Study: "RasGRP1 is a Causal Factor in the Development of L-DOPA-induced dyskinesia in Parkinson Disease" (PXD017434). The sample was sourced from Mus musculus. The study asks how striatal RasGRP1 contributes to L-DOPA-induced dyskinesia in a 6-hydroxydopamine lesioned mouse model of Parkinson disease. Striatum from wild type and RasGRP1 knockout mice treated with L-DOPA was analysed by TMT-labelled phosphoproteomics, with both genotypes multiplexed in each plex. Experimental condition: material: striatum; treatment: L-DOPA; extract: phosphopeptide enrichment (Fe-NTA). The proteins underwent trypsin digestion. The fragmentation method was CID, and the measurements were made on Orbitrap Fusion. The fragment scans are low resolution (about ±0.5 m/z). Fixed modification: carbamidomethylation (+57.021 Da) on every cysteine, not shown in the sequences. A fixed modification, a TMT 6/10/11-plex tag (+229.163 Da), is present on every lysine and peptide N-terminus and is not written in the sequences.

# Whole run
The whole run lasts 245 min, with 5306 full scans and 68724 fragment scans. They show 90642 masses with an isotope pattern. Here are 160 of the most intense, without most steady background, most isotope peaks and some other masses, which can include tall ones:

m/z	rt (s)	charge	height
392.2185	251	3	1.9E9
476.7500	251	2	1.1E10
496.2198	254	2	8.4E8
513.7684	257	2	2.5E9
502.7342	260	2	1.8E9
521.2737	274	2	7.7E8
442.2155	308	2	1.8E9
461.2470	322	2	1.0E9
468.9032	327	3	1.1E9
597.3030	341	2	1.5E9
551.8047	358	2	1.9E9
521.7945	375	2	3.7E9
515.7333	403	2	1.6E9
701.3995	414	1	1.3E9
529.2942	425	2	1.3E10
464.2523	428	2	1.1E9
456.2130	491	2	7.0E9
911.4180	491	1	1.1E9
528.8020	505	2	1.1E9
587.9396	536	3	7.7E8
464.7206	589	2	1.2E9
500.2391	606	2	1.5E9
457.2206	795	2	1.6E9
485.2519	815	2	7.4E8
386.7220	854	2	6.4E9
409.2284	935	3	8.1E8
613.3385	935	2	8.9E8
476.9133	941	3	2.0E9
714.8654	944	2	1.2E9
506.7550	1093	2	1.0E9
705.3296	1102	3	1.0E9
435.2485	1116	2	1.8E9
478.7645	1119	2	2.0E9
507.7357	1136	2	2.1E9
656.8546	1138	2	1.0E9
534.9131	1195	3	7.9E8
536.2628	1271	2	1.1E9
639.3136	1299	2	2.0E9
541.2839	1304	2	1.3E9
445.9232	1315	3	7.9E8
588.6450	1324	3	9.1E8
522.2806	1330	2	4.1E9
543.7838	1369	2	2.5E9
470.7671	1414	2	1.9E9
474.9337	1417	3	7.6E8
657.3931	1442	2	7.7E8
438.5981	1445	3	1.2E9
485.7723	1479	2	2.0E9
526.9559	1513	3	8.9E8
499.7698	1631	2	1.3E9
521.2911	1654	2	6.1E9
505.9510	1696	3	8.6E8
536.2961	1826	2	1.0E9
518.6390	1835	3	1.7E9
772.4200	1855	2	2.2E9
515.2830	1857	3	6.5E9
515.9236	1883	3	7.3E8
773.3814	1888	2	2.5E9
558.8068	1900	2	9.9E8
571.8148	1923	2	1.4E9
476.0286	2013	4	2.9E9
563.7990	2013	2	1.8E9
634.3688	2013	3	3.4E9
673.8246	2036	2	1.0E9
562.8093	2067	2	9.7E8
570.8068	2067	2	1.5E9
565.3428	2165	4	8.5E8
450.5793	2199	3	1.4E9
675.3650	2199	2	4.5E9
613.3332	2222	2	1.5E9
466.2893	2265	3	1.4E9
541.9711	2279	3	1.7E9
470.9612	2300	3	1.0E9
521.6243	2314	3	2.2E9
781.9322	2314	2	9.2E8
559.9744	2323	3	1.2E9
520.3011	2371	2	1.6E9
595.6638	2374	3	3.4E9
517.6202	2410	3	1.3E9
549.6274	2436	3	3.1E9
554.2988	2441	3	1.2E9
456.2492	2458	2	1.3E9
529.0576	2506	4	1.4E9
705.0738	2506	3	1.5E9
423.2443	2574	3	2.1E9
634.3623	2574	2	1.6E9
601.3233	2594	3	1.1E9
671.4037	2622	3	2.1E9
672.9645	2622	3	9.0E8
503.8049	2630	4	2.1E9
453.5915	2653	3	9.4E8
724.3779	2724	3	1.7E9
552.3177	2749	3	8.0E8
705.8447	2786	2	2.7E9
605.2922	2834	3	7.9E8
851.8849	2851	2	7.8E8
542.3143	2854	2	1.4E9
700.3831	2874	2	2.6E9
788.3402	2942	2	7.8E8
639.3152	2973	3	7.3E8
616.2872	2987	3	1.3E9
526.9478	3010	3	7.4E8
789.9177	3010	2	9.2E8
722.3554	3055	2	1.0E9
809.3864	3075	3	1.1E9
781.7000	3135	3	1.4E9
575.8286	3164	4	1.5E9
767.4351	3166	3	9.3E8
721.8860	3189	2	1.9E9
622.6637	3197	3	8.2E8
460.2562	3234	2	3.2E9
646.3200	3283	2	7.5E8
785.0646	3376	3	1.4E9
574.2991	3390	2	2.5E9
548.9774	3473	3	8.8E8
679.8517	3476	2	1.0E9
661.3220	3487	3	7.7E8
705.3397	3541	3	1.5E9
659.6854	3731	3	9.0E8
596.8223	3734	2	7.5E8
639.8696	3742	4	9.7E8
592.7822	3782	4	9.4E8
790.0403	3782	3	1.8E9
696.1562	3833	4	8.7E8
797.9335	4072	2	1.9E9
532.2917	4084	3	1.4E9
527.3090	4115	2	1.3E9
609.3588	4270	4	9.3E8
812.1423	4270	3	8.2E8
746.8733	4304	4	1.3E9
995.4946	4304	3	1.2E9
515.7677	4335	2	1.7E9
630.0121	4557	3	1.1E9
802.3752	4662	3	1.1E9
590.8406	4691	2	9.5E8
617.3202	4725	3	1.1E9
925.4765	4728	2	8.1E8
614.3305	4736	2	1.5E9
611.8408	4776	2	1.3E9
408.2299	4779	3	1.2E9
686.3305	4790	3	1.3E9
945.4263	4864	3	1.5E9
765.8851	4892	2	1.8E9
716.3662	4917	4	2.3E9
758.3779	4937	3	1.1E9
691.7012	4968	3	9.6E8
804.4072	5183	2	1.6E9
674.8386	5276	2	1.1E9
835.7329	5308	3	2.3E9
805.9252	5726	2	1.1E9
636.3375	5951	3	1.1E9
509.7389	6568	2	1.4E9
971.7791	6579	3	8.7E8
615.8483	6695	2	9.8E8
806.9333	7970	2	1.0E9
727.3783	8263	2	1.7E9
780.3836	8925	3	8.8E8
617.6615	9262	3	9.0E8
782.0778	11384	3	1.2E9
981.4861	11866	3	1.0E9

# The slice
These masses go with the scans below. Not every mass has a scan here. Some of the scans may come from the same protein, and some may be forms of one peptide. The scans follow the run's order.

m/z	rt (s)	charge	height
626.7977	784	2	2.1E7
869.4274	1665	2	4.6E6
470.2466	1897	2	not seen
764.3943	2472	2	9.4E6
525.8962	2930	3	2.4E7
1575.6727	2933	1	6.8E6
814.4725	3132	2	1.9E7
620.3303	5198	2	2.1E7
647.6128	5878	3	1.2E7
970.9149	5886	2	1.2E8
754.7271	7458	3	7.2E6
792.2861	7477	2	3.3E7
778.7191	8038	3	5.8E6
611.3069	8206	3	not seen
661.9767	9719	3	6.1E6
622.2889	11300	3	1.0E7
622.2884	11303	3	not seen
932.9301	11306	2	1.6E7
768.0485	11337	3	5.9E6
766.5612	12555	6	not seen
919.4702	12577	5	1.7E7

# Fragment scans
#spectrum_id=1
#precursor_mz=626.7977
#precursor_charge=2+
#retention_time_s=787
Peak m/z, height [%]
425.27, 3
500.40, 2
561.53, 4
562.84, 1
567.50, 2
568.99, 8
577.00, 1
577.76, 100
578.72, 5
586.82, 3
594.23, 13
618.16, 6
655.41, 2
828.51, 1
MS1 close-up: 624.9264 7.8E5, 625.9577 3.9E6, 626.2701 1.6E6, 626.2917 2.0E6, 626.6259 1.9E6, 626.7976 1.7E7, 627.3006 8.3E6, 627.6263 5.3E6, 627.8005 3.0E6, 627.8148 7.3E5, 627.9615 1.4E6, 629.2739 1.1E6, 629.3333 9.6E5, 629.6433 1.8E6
Candidates: no confident match

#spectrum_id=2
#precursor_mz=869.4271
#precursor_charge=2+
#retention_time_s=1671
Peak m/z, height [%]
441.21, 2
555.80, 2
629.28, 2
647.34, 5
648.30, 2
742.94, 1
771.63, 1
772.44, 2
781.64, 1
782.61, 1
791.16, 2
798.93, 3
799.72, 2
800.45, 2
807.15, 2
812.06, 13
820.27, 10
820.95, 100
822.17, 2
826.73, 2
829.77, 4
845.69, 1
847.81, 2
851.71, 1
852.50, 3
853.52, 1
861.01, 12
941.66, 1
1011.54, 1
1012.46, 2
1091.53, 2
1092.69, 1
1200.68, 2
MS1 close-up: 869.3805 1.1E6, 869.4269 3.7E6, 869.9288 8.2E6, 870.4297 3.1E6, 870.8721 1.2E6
Candidates:
1. QT[Phospho]PRSPDSTANVR	low
2. QTPRS[Phospho]PDSTANVR	very low
Matched peaks (top candidate): 647.34 -> y6 | 648.30 -> y6 M+1 | 820.27 -> p-H3PO4++ | 1091.53 -> b7 | 1092.69 -> b7 M+1

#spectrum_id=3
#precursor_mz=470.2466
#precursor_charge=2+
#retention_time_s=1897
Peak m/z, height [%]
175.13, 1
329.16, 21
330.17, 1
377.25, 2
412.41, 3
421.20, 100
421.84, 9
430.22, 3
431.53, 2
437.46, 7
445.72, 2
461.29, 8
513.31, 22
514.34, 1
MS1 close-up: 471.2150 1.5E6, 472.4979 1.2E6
Candidates: unknown

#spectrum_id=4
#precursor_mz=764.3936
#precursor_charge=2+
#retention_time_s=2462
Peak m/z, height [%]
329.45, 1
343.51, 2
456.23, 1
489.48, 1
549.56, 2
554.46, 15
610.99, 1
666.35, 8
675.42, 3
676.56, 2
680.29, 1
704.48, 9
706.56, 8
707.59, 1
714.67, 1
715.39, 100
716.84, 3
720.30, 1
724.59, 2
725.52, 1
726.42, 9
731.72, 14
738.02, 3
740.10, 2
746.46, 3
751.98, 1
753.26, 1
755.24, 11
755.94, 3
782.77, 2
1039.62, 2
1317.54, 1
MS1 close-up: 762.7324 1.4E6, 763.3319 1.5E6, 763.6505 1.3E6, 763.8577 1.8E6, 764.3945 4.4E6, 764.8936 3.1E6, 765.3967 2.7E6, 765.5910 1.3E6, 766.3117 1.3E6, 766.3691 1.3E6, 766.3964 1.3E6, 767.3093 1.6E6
Candidates:
1. TASPAS[Phospho]PSGSK	low
Matched peaks: 704.48 -> y5 | 715.39 -> p-H3PO4++ | 726.42 -> b6-H3PO4 | 755.24 -> p-H2O++

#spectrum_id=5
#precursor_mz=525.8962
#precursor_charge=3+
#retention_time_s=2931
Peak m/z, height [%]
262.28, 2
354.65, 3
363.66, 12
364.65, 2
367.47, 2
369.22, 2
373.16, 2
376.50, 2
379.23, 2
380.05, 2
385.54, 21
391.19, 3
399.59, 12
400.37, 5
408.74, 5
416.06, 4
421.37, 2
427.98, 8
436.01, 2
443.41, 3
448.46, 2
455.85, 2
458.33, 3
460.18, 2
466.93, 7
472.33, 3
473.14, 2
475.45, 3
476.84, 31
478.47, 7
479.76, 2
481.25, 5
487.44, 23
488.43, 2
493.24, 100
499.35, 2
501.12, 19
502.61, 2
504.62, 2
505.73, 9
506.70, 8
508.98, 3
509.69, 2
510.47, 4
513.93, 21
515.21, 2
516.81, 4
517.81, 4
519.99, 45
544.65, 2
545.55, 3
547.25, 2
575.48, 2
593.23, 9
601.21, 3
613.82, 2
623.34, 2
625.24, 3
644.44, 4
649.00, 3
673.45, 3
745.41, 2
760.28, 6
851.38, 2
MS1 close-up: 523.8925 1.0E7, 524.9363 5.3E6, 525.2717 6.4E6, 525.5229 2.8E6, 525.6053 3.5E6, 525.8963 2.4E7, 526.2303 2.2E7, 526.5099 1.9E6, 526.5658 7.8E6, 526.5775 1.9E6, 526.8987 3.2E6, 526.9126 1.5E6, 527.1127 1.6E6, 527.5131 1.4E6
Candidates:
1. LDGETAS[Phospho]DSESR	fairly high
2. LDGETASDS[Phospho]ESR	very low
Matched peaks (top candidate): 262.28 -> y2 | 391.19 -> y3 | 458.33 -> b2 | 487.44 -> a3 | 493.24 -> p-H3PO4+++ | 501.12 -> b8-H3PO4++ | 519.99 -> p-H2O+++ | 593.23 -> y5 | 644.44 -> b4 | 745.41 -> b5 | 760.28 -> y6

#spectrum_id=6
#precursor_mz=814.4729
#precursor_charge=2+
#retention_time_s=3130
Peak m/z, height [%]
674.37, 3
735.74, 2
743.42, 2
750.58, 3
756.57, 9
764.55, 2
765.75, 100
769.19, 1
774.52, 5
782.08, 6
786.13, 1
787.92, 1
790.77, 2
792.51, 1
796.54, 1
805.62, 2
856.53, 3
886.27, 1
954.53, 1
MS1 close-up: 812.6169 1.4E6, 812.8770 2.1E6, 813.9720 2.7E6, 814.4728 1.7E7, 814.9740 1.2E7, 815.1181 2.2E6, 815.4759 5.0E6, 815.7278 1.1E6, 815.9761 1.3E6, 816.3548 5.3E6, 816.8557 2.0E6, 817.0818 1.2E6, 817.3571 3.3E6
Candidates:
1. KS[Phospho]SLPNSK	low
2. KSS[Phospho]LPNSK	very low
3. KSSLPNS[Phospho]K	very low
Matched peaks (top candidate): 674.37 -> y4 | 743.42 -> b3-H3PO4 | 765.75 -> p-H3PO4++ | 805.62 -> p-H2O++

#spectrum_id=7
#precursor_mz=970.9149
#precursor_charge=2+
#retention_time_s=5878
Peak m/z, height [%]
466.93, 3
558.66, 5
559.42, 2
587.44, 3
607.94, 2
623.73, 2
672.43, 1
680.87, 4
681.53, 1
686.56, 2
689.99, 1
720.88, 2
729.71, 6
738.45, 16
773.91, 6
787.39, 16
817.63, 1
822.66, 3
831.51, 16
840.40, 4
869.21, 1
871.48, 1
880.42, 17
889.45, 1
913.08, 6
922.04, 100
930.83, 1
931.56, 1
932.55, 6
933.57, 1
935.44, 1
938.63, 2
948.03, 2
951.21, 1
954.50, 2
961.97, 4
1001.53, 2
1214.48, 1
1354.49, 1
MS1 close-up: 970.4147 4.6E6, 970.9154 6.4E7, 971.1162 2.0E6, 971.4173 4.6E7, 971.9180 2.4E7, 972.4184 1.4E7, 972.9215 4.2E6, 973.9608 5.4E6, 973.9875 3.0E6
Candidates:
1. KVMDS[Phospho]DEDDADY	high
Matched peaks: 587.44 -> b1 | 607.94 -> b6++ | 680.87 -> b8-H3PO4++ | 738.45 -> b9-H3PO4++ | 773.91 -> b10-H3PO4++ | 787.39 -> b9++ | 831.51 -> b11-H3PO4++ | 880.42 -> b11++ | 922.04 -> p-H3PO4++ | 932.55 -> b4 | 933.57 -> b4 M+1 | 961.97 -> p-H2O++ | 1001.53 -> b5-H3PO4

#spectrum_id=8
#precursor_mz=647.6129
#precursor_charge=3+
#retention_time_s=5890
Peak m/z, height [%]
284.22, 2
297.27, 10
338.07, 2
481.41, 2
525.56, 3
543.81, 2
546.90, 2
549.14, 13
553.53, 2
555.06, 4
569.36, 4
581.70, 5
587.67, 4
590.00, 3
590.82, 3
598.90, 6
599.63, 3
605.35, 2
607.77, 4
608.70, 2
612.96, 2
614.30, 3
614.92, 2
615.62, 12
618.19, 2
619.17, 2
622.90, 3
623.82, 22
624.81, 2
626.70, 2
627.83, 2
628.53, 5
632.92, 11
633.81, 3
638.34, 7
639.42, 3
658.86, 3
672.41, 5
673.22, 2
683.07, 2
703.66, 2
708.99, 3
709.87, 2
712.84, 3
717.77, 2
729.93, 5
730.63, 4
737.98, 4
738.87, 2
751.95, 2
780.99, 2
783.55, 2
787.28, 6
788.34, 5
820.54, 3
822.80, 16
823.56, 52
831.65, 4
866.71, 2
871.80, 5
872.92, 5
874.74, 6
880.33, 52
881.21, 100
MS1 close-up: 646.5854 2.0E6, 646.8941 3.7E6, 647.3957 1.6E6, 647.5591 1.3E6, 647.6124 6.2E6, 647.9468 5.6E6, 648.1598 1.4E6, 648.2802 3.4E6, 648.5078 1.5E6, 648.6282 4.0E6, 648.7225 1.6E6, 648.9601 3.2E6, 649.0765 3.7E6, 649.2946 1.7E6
Candidates:
1. KVMDS[Phospho]DEDDADY	high
Matched peaks: 297.27 -> y2 | 623.82 -> b7-H3PO4++ | 822.80 -> b10++ | 831.65 -> b11-H3PO4++ | 880.33 -> b11++

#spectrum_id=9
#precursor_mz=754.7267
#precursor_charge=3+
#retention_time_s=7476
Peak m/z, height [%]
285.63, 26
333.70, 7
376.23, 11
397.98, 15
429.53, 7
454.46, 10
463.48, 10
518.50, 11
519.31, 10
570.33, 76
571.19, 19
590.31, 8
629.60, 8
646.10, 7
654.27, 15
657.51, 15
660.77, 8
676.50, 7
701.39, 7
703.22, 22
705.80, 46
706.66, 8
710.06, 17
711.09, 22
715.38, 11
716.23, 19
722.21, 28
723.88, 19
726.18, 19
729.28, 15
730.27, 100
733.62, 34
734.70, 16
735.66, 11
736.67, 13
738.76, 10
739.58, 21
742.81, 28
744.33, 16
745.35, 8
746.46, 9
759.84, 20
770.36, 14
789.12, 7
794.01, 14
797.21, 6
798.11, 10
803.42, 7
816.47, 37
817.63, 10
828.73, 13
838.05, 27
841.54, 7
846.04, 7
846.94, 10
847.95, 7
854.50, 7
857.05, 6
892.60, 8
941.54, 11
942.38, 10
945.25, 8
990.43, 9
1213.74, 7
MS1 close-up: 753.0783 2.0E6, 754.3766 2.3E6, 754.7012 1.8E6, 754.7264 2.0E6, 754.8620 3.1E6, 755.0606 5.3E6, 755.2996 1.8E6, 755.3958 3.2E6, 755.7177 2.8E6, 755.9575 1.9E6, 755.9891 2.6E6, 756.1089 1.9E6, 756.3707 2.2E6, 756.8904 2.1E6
Candidates:
1. SPSDLSPES[Phospho]PVLSSPPK	fairly high
Matched peaks: 285.63 -> y3++ | 376.23 -> y1 | 429.53 -> y6++ | 570.33 -> y3 | 571.19 -> y3 M+1 | 654.27 -> b11-H3PO4++ or b10++ | 657.51 -> y4 | 701.39 -> a5 | 703.22 -> b11++ | 711.09 -> b12-H3PO4++ | 722.21 -> p-H3PO4+++ | 723.88 -> y11++ | 729.28 -> b5 | 744.33 -> y5 | 745.35 -> y5 M+1 | 759.84 -> b12++ | 798.11 -> b14-H3PO4++ | 803.42 -> b13++ | 816.47 -> b6 | 817.63 -> b6 M+1 | 838.05 -> b14-H2O++

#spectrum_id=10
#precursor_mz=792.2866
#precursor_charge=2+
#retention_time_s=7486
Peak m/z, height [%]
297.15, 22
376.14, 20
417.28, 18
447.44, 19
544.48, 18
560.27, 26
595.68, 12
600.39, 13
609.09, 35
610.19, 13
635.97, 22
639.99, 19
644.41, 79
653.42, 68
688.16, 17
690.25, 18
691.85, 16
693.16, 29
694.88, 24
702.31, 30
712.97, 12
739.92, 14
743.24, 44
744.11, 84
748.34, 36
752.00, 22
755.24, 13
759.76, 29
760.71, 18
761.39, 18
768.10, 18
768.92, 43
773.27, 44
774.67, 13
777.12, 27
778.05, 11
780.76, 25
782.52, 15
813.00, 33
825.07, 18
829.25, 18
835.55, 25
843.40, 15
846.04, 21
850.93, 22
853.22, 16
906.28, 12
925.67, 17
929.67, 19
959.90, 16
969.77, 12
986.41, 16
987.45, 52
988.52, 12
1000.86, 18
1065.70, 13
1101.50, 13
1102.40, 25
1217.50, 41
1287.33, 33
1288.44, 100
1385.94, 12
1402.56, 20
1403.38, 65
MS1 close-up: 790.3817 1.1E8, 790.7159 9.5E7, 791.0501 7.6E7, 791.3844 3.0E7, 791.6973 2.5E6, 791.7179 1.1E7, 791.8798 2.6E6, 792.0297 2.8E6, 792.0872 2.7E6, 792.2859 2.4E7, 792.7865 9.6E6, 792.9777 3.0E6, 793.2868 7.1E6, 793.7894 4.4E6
Candidates:
1. VMDS[Phospho]DEDDADY	fairly high
Matched peaks: 297.15 -> y2 | 644.41 -> b4-H3PO4 | 743.24 -> p-H3PO4++ | 986.41 -> b6 | 1101.50 -> b7 | 1287.33 -> b9 | 1402.56 -> b10

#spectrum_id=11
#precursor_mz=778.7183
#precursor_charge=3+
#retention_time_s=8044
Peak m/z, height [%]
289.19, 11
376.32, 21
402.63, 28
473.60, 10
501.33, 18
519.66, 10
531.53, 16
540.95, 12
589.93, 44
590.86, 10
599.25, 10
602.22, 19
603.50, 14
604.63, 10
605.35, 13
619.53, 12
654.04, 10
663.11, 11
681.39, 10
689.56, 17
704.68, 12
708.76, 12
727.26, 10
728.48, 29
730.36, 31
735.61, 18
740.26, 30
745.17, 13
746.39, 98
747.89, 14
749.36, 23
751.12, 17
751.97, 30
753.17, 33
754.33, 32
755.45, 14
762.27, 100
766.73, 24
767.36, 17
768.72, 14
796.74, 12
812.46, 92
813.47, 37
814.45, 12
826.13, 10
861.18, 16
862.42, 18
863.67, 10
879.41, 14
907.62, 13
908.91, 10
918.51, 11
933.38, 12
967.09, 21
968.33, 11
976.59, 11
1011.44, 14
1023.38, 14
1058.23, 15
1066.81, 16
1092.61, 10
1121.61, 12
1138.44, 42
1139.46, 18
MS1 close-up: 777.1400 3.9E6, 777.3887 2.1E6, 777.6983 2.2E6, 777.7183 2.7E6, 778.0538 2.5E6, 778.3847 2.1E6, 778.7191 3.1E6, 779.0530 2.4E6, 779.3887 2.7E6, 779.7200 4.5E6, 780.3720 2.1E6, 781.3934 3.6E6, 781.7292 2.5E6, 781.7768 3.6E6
Candidates:
1. AETAPLPTSVDDT[Phospho]PEVLNR	fairly high
2. AETAPLPTS[Phospho]VDDTPEVLNR	very low
Matched peaks (top candidate): 289.19 -> y2 | 501.33 -> y4 | 589.93 -> b10-H2O++ | 619.53 -> y10++ | 663.11 -> y11++ | 681.39 -> b5-H2O | 727.26 -> y6 | 746.39 -> p-H3PO4+++ | 762.27 -> y13++ | 812.46 -> b6 | 813.47 -> b6 M+1 | 967.09 -> b16++ | 1023.38 -> y8 | 1138.44 -> y9 | 1139.46 -> y9 M+1

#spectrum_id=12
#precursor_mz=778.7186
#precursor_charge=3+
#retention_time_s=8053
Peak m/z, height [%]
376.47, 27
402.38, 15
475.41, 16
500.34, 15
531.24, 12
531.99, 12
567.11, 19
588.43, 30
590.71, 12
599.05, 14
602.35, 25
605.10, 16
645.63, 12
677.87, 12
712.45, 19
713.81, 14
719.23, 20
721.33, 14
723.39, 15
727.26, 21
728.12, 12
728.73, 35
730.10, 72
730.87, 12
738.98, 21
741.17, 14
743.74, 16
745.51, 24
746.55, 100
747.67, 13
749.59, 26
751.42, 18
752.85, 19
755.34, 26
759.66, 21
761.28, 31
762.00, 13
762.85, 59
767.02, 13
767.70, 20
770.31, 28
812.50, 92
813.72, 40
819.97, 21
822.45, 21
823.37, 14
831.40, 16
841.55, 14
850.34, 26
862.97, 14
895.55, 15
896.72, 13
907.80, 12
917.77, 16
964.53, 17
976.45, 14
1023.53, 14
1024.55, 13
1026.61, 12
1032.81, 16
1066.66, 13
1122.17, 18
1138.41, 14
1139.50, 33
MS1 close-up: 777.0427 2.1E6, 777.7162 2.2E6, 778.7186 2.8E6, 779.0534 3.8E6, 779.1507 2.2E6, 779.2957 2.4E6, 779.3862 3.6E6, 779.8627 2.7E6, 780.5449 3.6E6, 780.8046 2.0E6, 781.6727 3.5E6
The same precursor as scan 11 and at about the same time. The peaks in common include that scan's b6, y6, y9 and y13++.
Candidates:
1. AETAPLPTSVDDT[Phospho]PEVLNR	fairly high
Matched peaks: 402.38 -> y3 or a2 | 531.24 -> b3 | 599.05 -> b10++ | 602.35 -> b4 | 713.81 -> b12++ or y12++ | 727.26 -> y6 | 728.12 -> y6 M+1 | 746.55 -> p-H3PO4+++ | 762.00 -> y13++ | 812.50 -> b6 | 1023.53 -> y8 or b17++ | 1138.41 -> y9

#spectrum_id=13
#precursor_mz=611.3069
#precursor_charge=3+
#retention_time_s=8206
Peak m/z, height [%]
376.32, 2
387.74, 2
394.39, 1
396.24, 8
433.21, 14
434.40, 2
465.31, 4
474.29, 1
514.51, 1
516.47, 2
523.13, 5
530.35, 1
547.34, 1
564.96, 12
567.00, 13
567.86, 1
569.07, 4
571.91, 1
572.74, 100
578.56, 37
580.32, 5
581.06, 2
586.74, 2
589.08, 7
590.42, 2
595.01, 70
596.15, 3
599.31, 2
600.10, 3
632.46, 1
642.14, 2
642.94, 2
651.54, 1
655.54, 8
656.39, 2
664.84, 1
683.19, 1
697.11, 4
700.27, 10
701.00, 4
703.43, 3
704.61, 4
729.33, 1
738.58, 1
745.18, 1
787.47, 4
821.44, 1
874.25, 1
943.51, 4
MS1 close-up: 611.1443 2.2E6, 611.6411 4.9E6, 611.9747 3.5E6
Candidates:
1. IPSEMSS[Phospho]PNFGK	fairly high
Matched peaks: 396.24 -> y5++ | 433.21 -> y2 | 434.40 -> y2 M+1 | 523.13 -> y7++ | 578.56 -> p-H3PO4+++ | 580.32 -> y3 | 589.08 -> y8++ | 697.11 -> y10++ | 700.27 -> b10++ | 787.47 -> b5 | 943.51 -> b7-H3PO4

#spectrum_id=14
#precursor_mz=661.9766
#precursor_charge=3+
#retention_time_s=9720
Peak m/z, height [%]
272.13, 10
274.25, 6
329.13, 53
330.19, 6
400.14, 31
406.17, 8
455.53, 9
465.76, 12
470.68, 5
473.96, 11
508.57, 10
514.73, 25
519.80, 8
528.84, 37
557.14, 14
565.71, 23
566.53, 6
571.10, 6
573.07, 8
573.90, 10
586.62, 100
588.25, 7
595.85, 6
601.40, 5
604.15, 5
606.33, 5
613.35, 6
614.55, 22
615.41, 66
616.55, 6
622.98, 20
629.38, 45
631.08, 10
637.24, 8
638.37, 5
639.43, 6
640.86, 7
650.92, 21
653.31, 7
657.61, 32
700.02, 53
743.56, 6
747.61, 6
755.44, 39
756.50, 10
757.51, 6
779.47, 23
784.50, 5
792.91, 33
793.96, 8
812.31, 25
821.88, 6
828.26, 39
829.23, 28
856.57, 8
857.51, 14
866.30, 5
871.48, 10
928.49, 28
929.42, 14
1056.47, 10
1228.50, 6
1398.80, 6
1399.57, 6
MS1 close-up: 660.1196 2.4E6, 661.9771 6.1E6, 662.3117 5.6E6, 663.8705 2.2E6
Candidates:
1. SAT[Phospho]GEGPFGDVAWAGPR	medium
2. S[Phospho]ATGEGPFGDVAWAGPR	very low
Matched peaks (top candidate): 272.13 -> y2 | 329.13 -> y3 | 400.14 -> y4 | 508.57 -> b9-H3PO4++ | 519.80 -> b8-H2O++ | 528.84 -> b8++ | 557.14 -> b9++ | 565.71 -> b10-H3PO4++ | 586.62 -> y11++ or y5 | 629.38 -> p-H3PO4+++ | 639.43 -> y6-H2O | 650.92 -> b12-H3PO4++ | 657.61 -> y6 | 700.02 -> b12++ | 755.44 -> b5 | 779.47 -> b14-H3PO4++ | 792.91 -> b13++ | 812.31 -> b6 | 828.26 -> b14++ | 856.57 -> b16-H3PO4++ | 871.48 -> y8 | 928.49 -> y9 | 929.42 -> y9 M+1 | 1056.47 -> b8 | 1228.50 -> b10

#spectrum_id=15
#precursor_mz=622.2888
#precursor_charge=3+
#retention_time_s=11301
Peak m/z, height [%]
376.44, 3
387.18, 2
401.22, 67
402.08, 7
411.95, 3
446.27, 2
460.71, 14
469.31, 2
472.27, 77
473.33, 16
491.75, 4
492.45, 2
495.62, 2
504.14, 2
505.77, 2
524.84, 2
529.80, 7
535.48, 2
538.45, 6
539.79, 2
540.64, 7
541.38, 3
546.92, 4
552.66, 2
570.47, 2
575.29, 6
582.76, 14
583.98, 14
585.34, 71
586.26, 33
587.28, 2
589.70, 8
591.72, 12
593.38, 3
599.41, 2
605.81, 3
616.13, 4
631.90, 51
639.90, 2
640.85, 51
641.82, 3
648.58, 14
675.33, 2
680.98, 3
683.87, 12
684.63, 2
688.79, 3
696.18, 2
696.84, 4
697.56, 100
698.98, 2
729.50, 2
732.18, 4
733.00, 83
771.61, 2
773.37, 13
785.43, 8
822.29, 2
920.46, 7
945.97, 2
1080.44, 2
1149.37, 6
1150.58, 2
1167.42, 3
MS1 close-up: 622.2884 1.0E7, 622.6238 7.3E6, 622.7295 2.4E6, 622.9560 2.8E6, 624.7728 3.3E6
Candidates:
1. SMS[Phospho]SAFCSLLAPER	low
2. SMSS[Phospho]AFCSLLAPER	very low
3. S[Phospho]MSSAFCSLLAPER	very low
Matched peaks (top candidate): 401.22 -> y3 | 402.08 -> y3 M+1 | 460.71 -> b6++ | 472.27 -> y4 | 491.75 -> b7-H3PO4++ | 546.92 -> y9++ | 575.29 -> b8-H2O++ | 582.76 -> y10++ | 583.98 -> b8++ | 585.34 -> y5 | 586.26 -> y5 M+1 | 591.72 -> b9-H3PO4++ | 631.90 -> b9-H2O++ | 640.85 -> b9++ | 648.58 -> b10-H3PO4++ | 675.33 -> b5-H3PO4 | 683.87 -> b11-H3PO4++ | 697.56 -> b10++ | 733.00 -> b11++ | 773.37 -> b5 | 785.43 -> y7 | 920.46 -> b6 | 1080.44 -> b7 | 1167.42 -> b8

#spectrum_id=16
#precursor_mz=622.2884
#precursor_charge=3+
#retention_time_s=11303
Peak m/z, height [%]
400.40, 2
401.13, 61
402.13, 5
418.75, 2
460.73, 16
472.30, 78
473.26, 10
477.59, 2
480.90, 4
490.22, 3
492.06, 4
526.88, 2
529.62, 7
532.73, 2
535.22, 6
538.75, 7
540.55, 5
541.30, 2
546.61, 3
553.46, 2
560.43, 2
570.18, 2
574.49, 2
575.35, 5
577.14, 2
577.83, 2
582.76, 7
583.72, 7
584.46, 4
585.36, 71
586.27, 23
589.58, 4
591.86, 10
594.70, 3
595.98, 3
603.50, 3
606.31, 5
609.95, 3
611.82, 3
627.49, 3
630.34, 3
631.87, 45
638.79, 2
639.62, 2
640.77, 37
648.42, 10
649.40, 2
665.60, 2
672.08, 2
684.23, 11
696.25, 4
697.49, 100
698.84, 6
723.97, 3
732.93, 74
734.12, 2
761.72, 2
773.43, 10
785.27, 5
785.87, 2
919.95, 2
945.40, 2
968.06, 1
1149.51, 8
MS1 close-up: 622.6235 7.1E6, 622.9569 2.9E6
Candidates:
1. SMSS[Phospho]AFCSLLAPER	low
2. SMS[Phospho]SAFCSLLAPER	low
3. S[Phospho]MSSAFCSLLAPER	very low
Matched peaks (top candidate): 401.13 -> y3 | 402.13 -> y3 M+1 | 460.73 -> b6++ | 472.30 -> y4 | 584.46 -> b8++ | 585.36 -> y5 | 586.27 -> y5 M+1 | 591.86 -> b9-H3PO4++ | 631.87 -> b9-H2O++ | 640.77 -> b9++ | 648.42 -> b10-H3PO4++ | 684.23 -> b4-H2O or b11-H3PO4++ | 697.49 -> b10++ | 732.93 -> b11++ | 773.43 -> b5 | 945.40 -> y8 | 1149.51 -> b8-H2O

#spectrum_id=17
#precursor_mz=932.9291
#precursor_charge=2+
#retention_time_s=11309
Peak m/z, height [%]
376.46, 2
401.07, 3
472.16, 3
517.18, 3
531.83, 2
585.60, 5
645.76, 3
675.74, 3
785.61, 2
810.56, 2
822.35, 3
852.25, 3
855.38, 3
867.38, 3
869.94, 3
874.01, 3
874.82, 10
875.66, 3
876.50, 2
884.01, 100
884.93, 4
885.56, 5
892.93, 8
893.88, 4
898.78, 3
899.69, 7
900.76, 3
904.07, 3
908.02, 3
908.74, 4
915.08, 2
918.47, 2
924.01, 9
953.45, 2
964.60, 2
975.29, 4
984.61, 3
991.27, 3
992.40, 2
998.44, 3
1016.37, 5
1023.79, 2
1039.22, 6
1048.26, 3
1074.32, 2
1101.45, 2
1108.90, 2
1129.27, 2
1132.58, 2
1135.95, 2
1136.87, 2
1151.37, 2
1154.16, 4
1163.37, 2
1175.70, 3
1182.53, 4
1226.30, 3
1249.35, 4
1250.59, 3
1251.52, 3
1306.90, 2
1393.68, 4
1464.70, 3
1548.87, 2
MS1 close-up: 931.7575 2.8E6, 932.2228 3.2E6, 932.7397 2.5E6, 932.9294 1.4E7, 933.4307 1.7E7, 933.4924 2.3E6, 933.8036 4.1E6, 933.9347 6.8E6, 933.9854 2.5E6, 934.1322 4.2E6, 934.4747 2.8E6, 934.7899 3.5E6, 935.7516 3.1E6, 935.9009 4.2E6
Candidates:
1. SMS[Phospho]SAFCSLLAPER	low
2. S[Phospho]MSSAFCSLLAPER	very low
3. SMSS[Phospho]AFCSLLAPER	very low
Matched peaks (top candidate): 401.07 -> y3 | 472.16 -> y4 | 517.18 -> b3-H3PO4 | 785.61 -> y7 | 822.35 -> b6-H3PO4 | 884.01 -> p-H3PO4++ | 924.01 -> p-H2O++ | 1182.53 -> b9-H3PO4 | 1393.68 -> b10 | 1464.70 -> b11

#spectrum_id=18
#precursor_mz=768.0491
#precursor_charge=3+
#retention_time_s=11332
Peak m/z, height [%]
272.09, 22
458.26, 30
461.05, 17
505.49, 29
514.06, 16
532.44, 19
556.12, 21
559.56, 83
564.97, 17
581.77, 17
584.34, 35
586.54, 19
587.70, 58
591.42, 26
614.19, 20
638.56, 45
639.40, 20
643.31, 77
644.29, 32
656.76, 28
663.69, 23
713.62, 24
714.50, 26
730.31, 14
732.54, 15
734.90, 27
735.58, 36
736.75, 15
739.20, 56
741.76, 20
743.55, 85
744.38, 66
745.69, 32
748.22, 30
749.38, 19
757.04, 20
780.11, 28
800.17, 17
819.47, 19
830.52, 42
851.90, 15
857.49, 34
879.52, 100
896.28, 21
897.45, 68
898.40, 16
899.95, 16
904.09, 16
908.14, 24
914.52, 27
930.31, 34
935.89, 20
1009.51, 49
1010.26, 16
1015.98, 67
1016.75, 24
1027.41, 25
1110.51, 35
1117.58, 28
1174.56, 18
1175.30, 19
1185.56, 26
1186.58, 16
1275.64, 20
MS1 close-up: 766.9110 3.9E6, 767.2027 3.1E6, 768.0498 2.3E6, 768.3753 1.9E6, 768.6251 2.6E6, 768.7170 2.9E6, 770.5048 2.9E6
Candidates:
1. TSS[Phospho]LDTITGPYLTGQWPR	low
2. TS[Phospho]SLDTITGPYLTGQWPR	low
3. T[Phospho]SSLDTITGPYLTGQWPR	very low
Matched peaks (top candidate): 272.09 -> y2 | 458.26 -> y3 | 559.56 -> y9++ | 584.34 -> b9-H2O++ | 587.70 -> y10++ | 638.56 -> y11++ | 643.31 -> y5 | 644.29 -> y5 M+1 | 714.50 -> b11-H2O++ | 735.58 -> p-H3PO4+++ | 744.38 -> y6 | 745.69 -> y13++ | 780.11 -> b12++ | 830.52 -> b13++ | 857.49 -> y7 | 1009.51 -> b7-H2O | 1015.98 -> b16++ | 1027.41 -> b7 | 1110.51 -> b8-H2O | 1117.58 -> y9 | 1174.56 -> y10 | 1185.56 -> b9 | 1186.58 -> b9 M+1 | 1275.64 -> y11

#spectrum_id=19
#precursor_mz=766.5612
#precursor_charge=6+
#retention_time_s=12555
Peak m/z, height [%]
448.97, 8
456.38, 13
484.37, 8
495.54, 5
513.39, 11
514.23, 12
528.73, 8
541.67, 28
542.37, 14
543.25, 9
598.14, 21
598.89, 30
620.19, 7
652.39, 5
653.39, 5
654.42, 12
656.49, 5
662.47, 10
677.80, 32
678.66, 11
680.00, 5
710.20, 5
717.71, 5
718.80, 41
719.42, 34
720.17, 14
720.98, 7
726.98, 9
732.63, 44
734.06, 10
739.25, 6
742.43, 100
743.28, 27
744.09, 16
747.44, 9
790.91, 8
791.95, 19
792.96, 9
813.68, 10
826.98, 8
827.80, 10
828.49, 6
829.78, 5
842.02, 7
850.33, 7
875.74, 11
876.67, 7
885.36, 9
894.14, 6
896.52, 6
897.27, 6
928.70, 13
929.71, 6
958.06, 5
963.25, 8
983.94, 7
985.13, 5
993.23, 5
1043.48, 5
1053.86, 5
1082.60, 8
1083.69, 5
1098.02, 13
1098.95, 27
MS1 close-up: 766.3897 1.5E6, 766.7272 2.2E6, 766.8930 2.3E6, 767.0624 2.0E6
Candidates:
1. IIPTLEEGLQLPS[Phospho]PTATSQLPLESDAVECLNYQHYK with an M+1 precursor	low
2. IIPTLEEGLQLPSPTATS[Phospho]QLPLESDAVECLNYQHYK with an M+1 precursor	very low
3. IIPTLEEGLQLPSPTAT[Phospho]SQLPLESDAVECLNYQHYK with an M+1 precursor	very low
4. IIPTLEEGLQLPSPT[Phospho]ATSQLPLESDAVECLNYQHYK with an M+1 precursor	very low
Matched peaks (top candidate): 456.38 -> b2 | 484.37 -> y5++ | 654.42 -> b4 | 677.80 -> y8++ | 742.43 -> y9++ | 791.95 -> y10++ | 875.74 -> y20+++ | 896.52 -> b6 | 928.70 -> y13++ | 1082.60 -> b8 | 1083.69 -> b8 M+1 | 1098.02 -> y16++

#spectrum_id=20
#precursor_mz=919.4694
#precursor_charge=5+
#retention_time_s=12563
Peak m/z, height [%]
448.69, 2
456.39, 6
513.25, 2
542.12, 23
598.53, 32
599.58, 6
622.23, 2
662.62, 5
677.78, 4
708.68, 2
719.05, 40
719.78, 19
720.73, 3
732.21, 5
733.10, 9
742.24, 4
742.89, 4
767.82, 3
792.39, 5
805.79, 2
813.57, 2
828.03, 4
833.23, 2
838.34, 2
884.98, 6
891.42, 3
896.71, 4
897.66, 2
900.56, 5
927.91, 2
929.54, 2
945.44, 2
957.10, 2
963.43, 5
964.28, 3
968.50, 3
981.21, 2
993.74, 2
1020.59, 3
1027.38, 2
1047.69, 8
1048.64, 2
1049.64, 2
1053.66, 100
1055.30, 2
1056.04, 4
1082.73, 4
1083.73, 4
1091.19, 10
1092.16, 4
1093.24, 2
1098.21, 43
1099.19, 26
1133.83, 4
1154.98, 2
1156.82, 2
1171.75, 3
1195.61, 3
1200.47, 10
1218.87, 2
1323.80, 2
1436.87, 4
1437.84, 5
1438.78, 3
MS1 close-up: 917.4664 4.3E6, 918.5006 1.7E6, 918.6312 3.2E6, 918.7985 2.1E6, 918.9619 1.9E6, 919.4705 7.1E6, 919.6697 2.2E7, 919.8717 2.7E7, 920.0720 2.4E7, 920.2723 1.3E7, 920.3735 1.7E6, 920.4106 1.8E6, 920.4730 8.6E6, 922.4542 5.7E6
Candidates:
1. IIPTLEEGLQLPS[Phospho]PTATSQLPLESDAVECLNYQHYK	very low
2. IIPTLEEGLQLPSPTATS[Phospho]QLPLESDAVECLNYQHYK	very low
3. IIPTLEEGLQLPSPTAT[Phospho]SQLPLESDAVECLNYQHYK	very low
4. IIPTLEEGLQLPSPT[Phospho]ATSQLPLESDAVECLNYQHYK	very low
Matched peaks (top candidate): 456.39 -> b2 | 542.12 -> b8++ | 719.05 -> b11++ | 896.71 -> b6 | 897.66 -> b6 M+1 | 1082.73 -> b8 | 1091.19 -> y26+++ | 1098.21 -> y16++ | 1195.61 -> b9 | 1200.47 -> b20++ | 1323.80 -> b10 | 1436.87 -> b11

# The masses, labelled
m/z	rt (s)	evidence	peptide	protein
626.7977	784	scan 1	unlabelled	-
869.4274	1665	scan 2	QT[Phospho]PRSPDSTANVR (site uncertain)	Srgap2
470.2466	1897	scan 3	unlabelled	-
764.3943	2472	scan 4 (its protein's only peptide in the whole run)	TASPAS[Phospho]PSGSK (uncertain)	Sh2d3c, if the peptide is right (rests on one peptide)
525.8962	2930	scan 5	LDGETAS[Phospho]DSESR (site uncertain)	Cds2
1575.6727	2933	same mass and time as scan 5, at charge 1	LDGETAS[Phospho]DSESR (site uncertain)	Cds2
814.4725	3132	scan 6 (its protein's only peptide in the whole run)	KS[Phospho]SLPNSK (site uncertain)	Ptprd (rests on one peptide)
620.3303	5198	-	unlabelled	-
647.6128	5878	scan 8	KVMDS[Phospho]DEDDADY	Pdcd5
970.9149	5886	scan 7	KVMDS[Phospho]DEDDADY	Pdcd5
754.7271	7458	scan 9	SPSDLSPES[Phospho]PVLSSPPK	Stmn3
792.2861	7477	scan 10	VMDS[Phospho]DEDDADY	Pdcd5
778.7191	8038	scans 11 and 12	AETAPLPTSVDDT[Phospho]PEVLNR	Cds2
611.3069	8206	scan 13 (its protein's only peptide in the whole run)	IPSEMSS[Phospho]PNFGK	Slc6a15 (rests on one peptide)
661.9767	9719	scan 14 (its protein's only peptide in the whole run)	SAT[Phospho]GEGPFGDVAWAGPR (site uncertain)	Kcnq2 (or a close relative) (rests on one peptide)
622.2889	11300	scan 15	SMS[Phospho]SAFCSLLAPER (site uncertain)	Rin1
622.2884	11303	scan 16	SMSS[Phospho]AFCSLLAPER (site uncertain)	Rin1
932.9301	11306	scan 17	SMS[Phospho]SAFCSLLAPER (site uncertain)	Rin1
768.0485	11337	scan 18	TSS[Phospho]LDTITGPYLTGQWPR (site uncertain)	Glcci1
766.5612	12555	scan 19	IIPTLEEGLQLPS[Phospho]PTATSQLPLESDAVECLNYQHYK with an M+1 precursor (site uncertain)	Hnrnpk
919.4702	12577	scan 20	IIPTLEEGLQLPS[Phospho]PTATSQLPLESDAVECLNYQHYK (site uncertain)	Hnrnpk

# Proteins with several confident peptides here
- Scans 5, 11 and 12: 2 peptides of Phosphatidate cytidylyltransferase 2 (Cds2, Q99L43). These scans cover residues 26-56 of its 444 residues.
- Scans 7, 8 and 10: 2 peptides of Programmed cell death protein 5 (Pdcd5, P56812). These scans cover residues 115-126 of its 126 residues.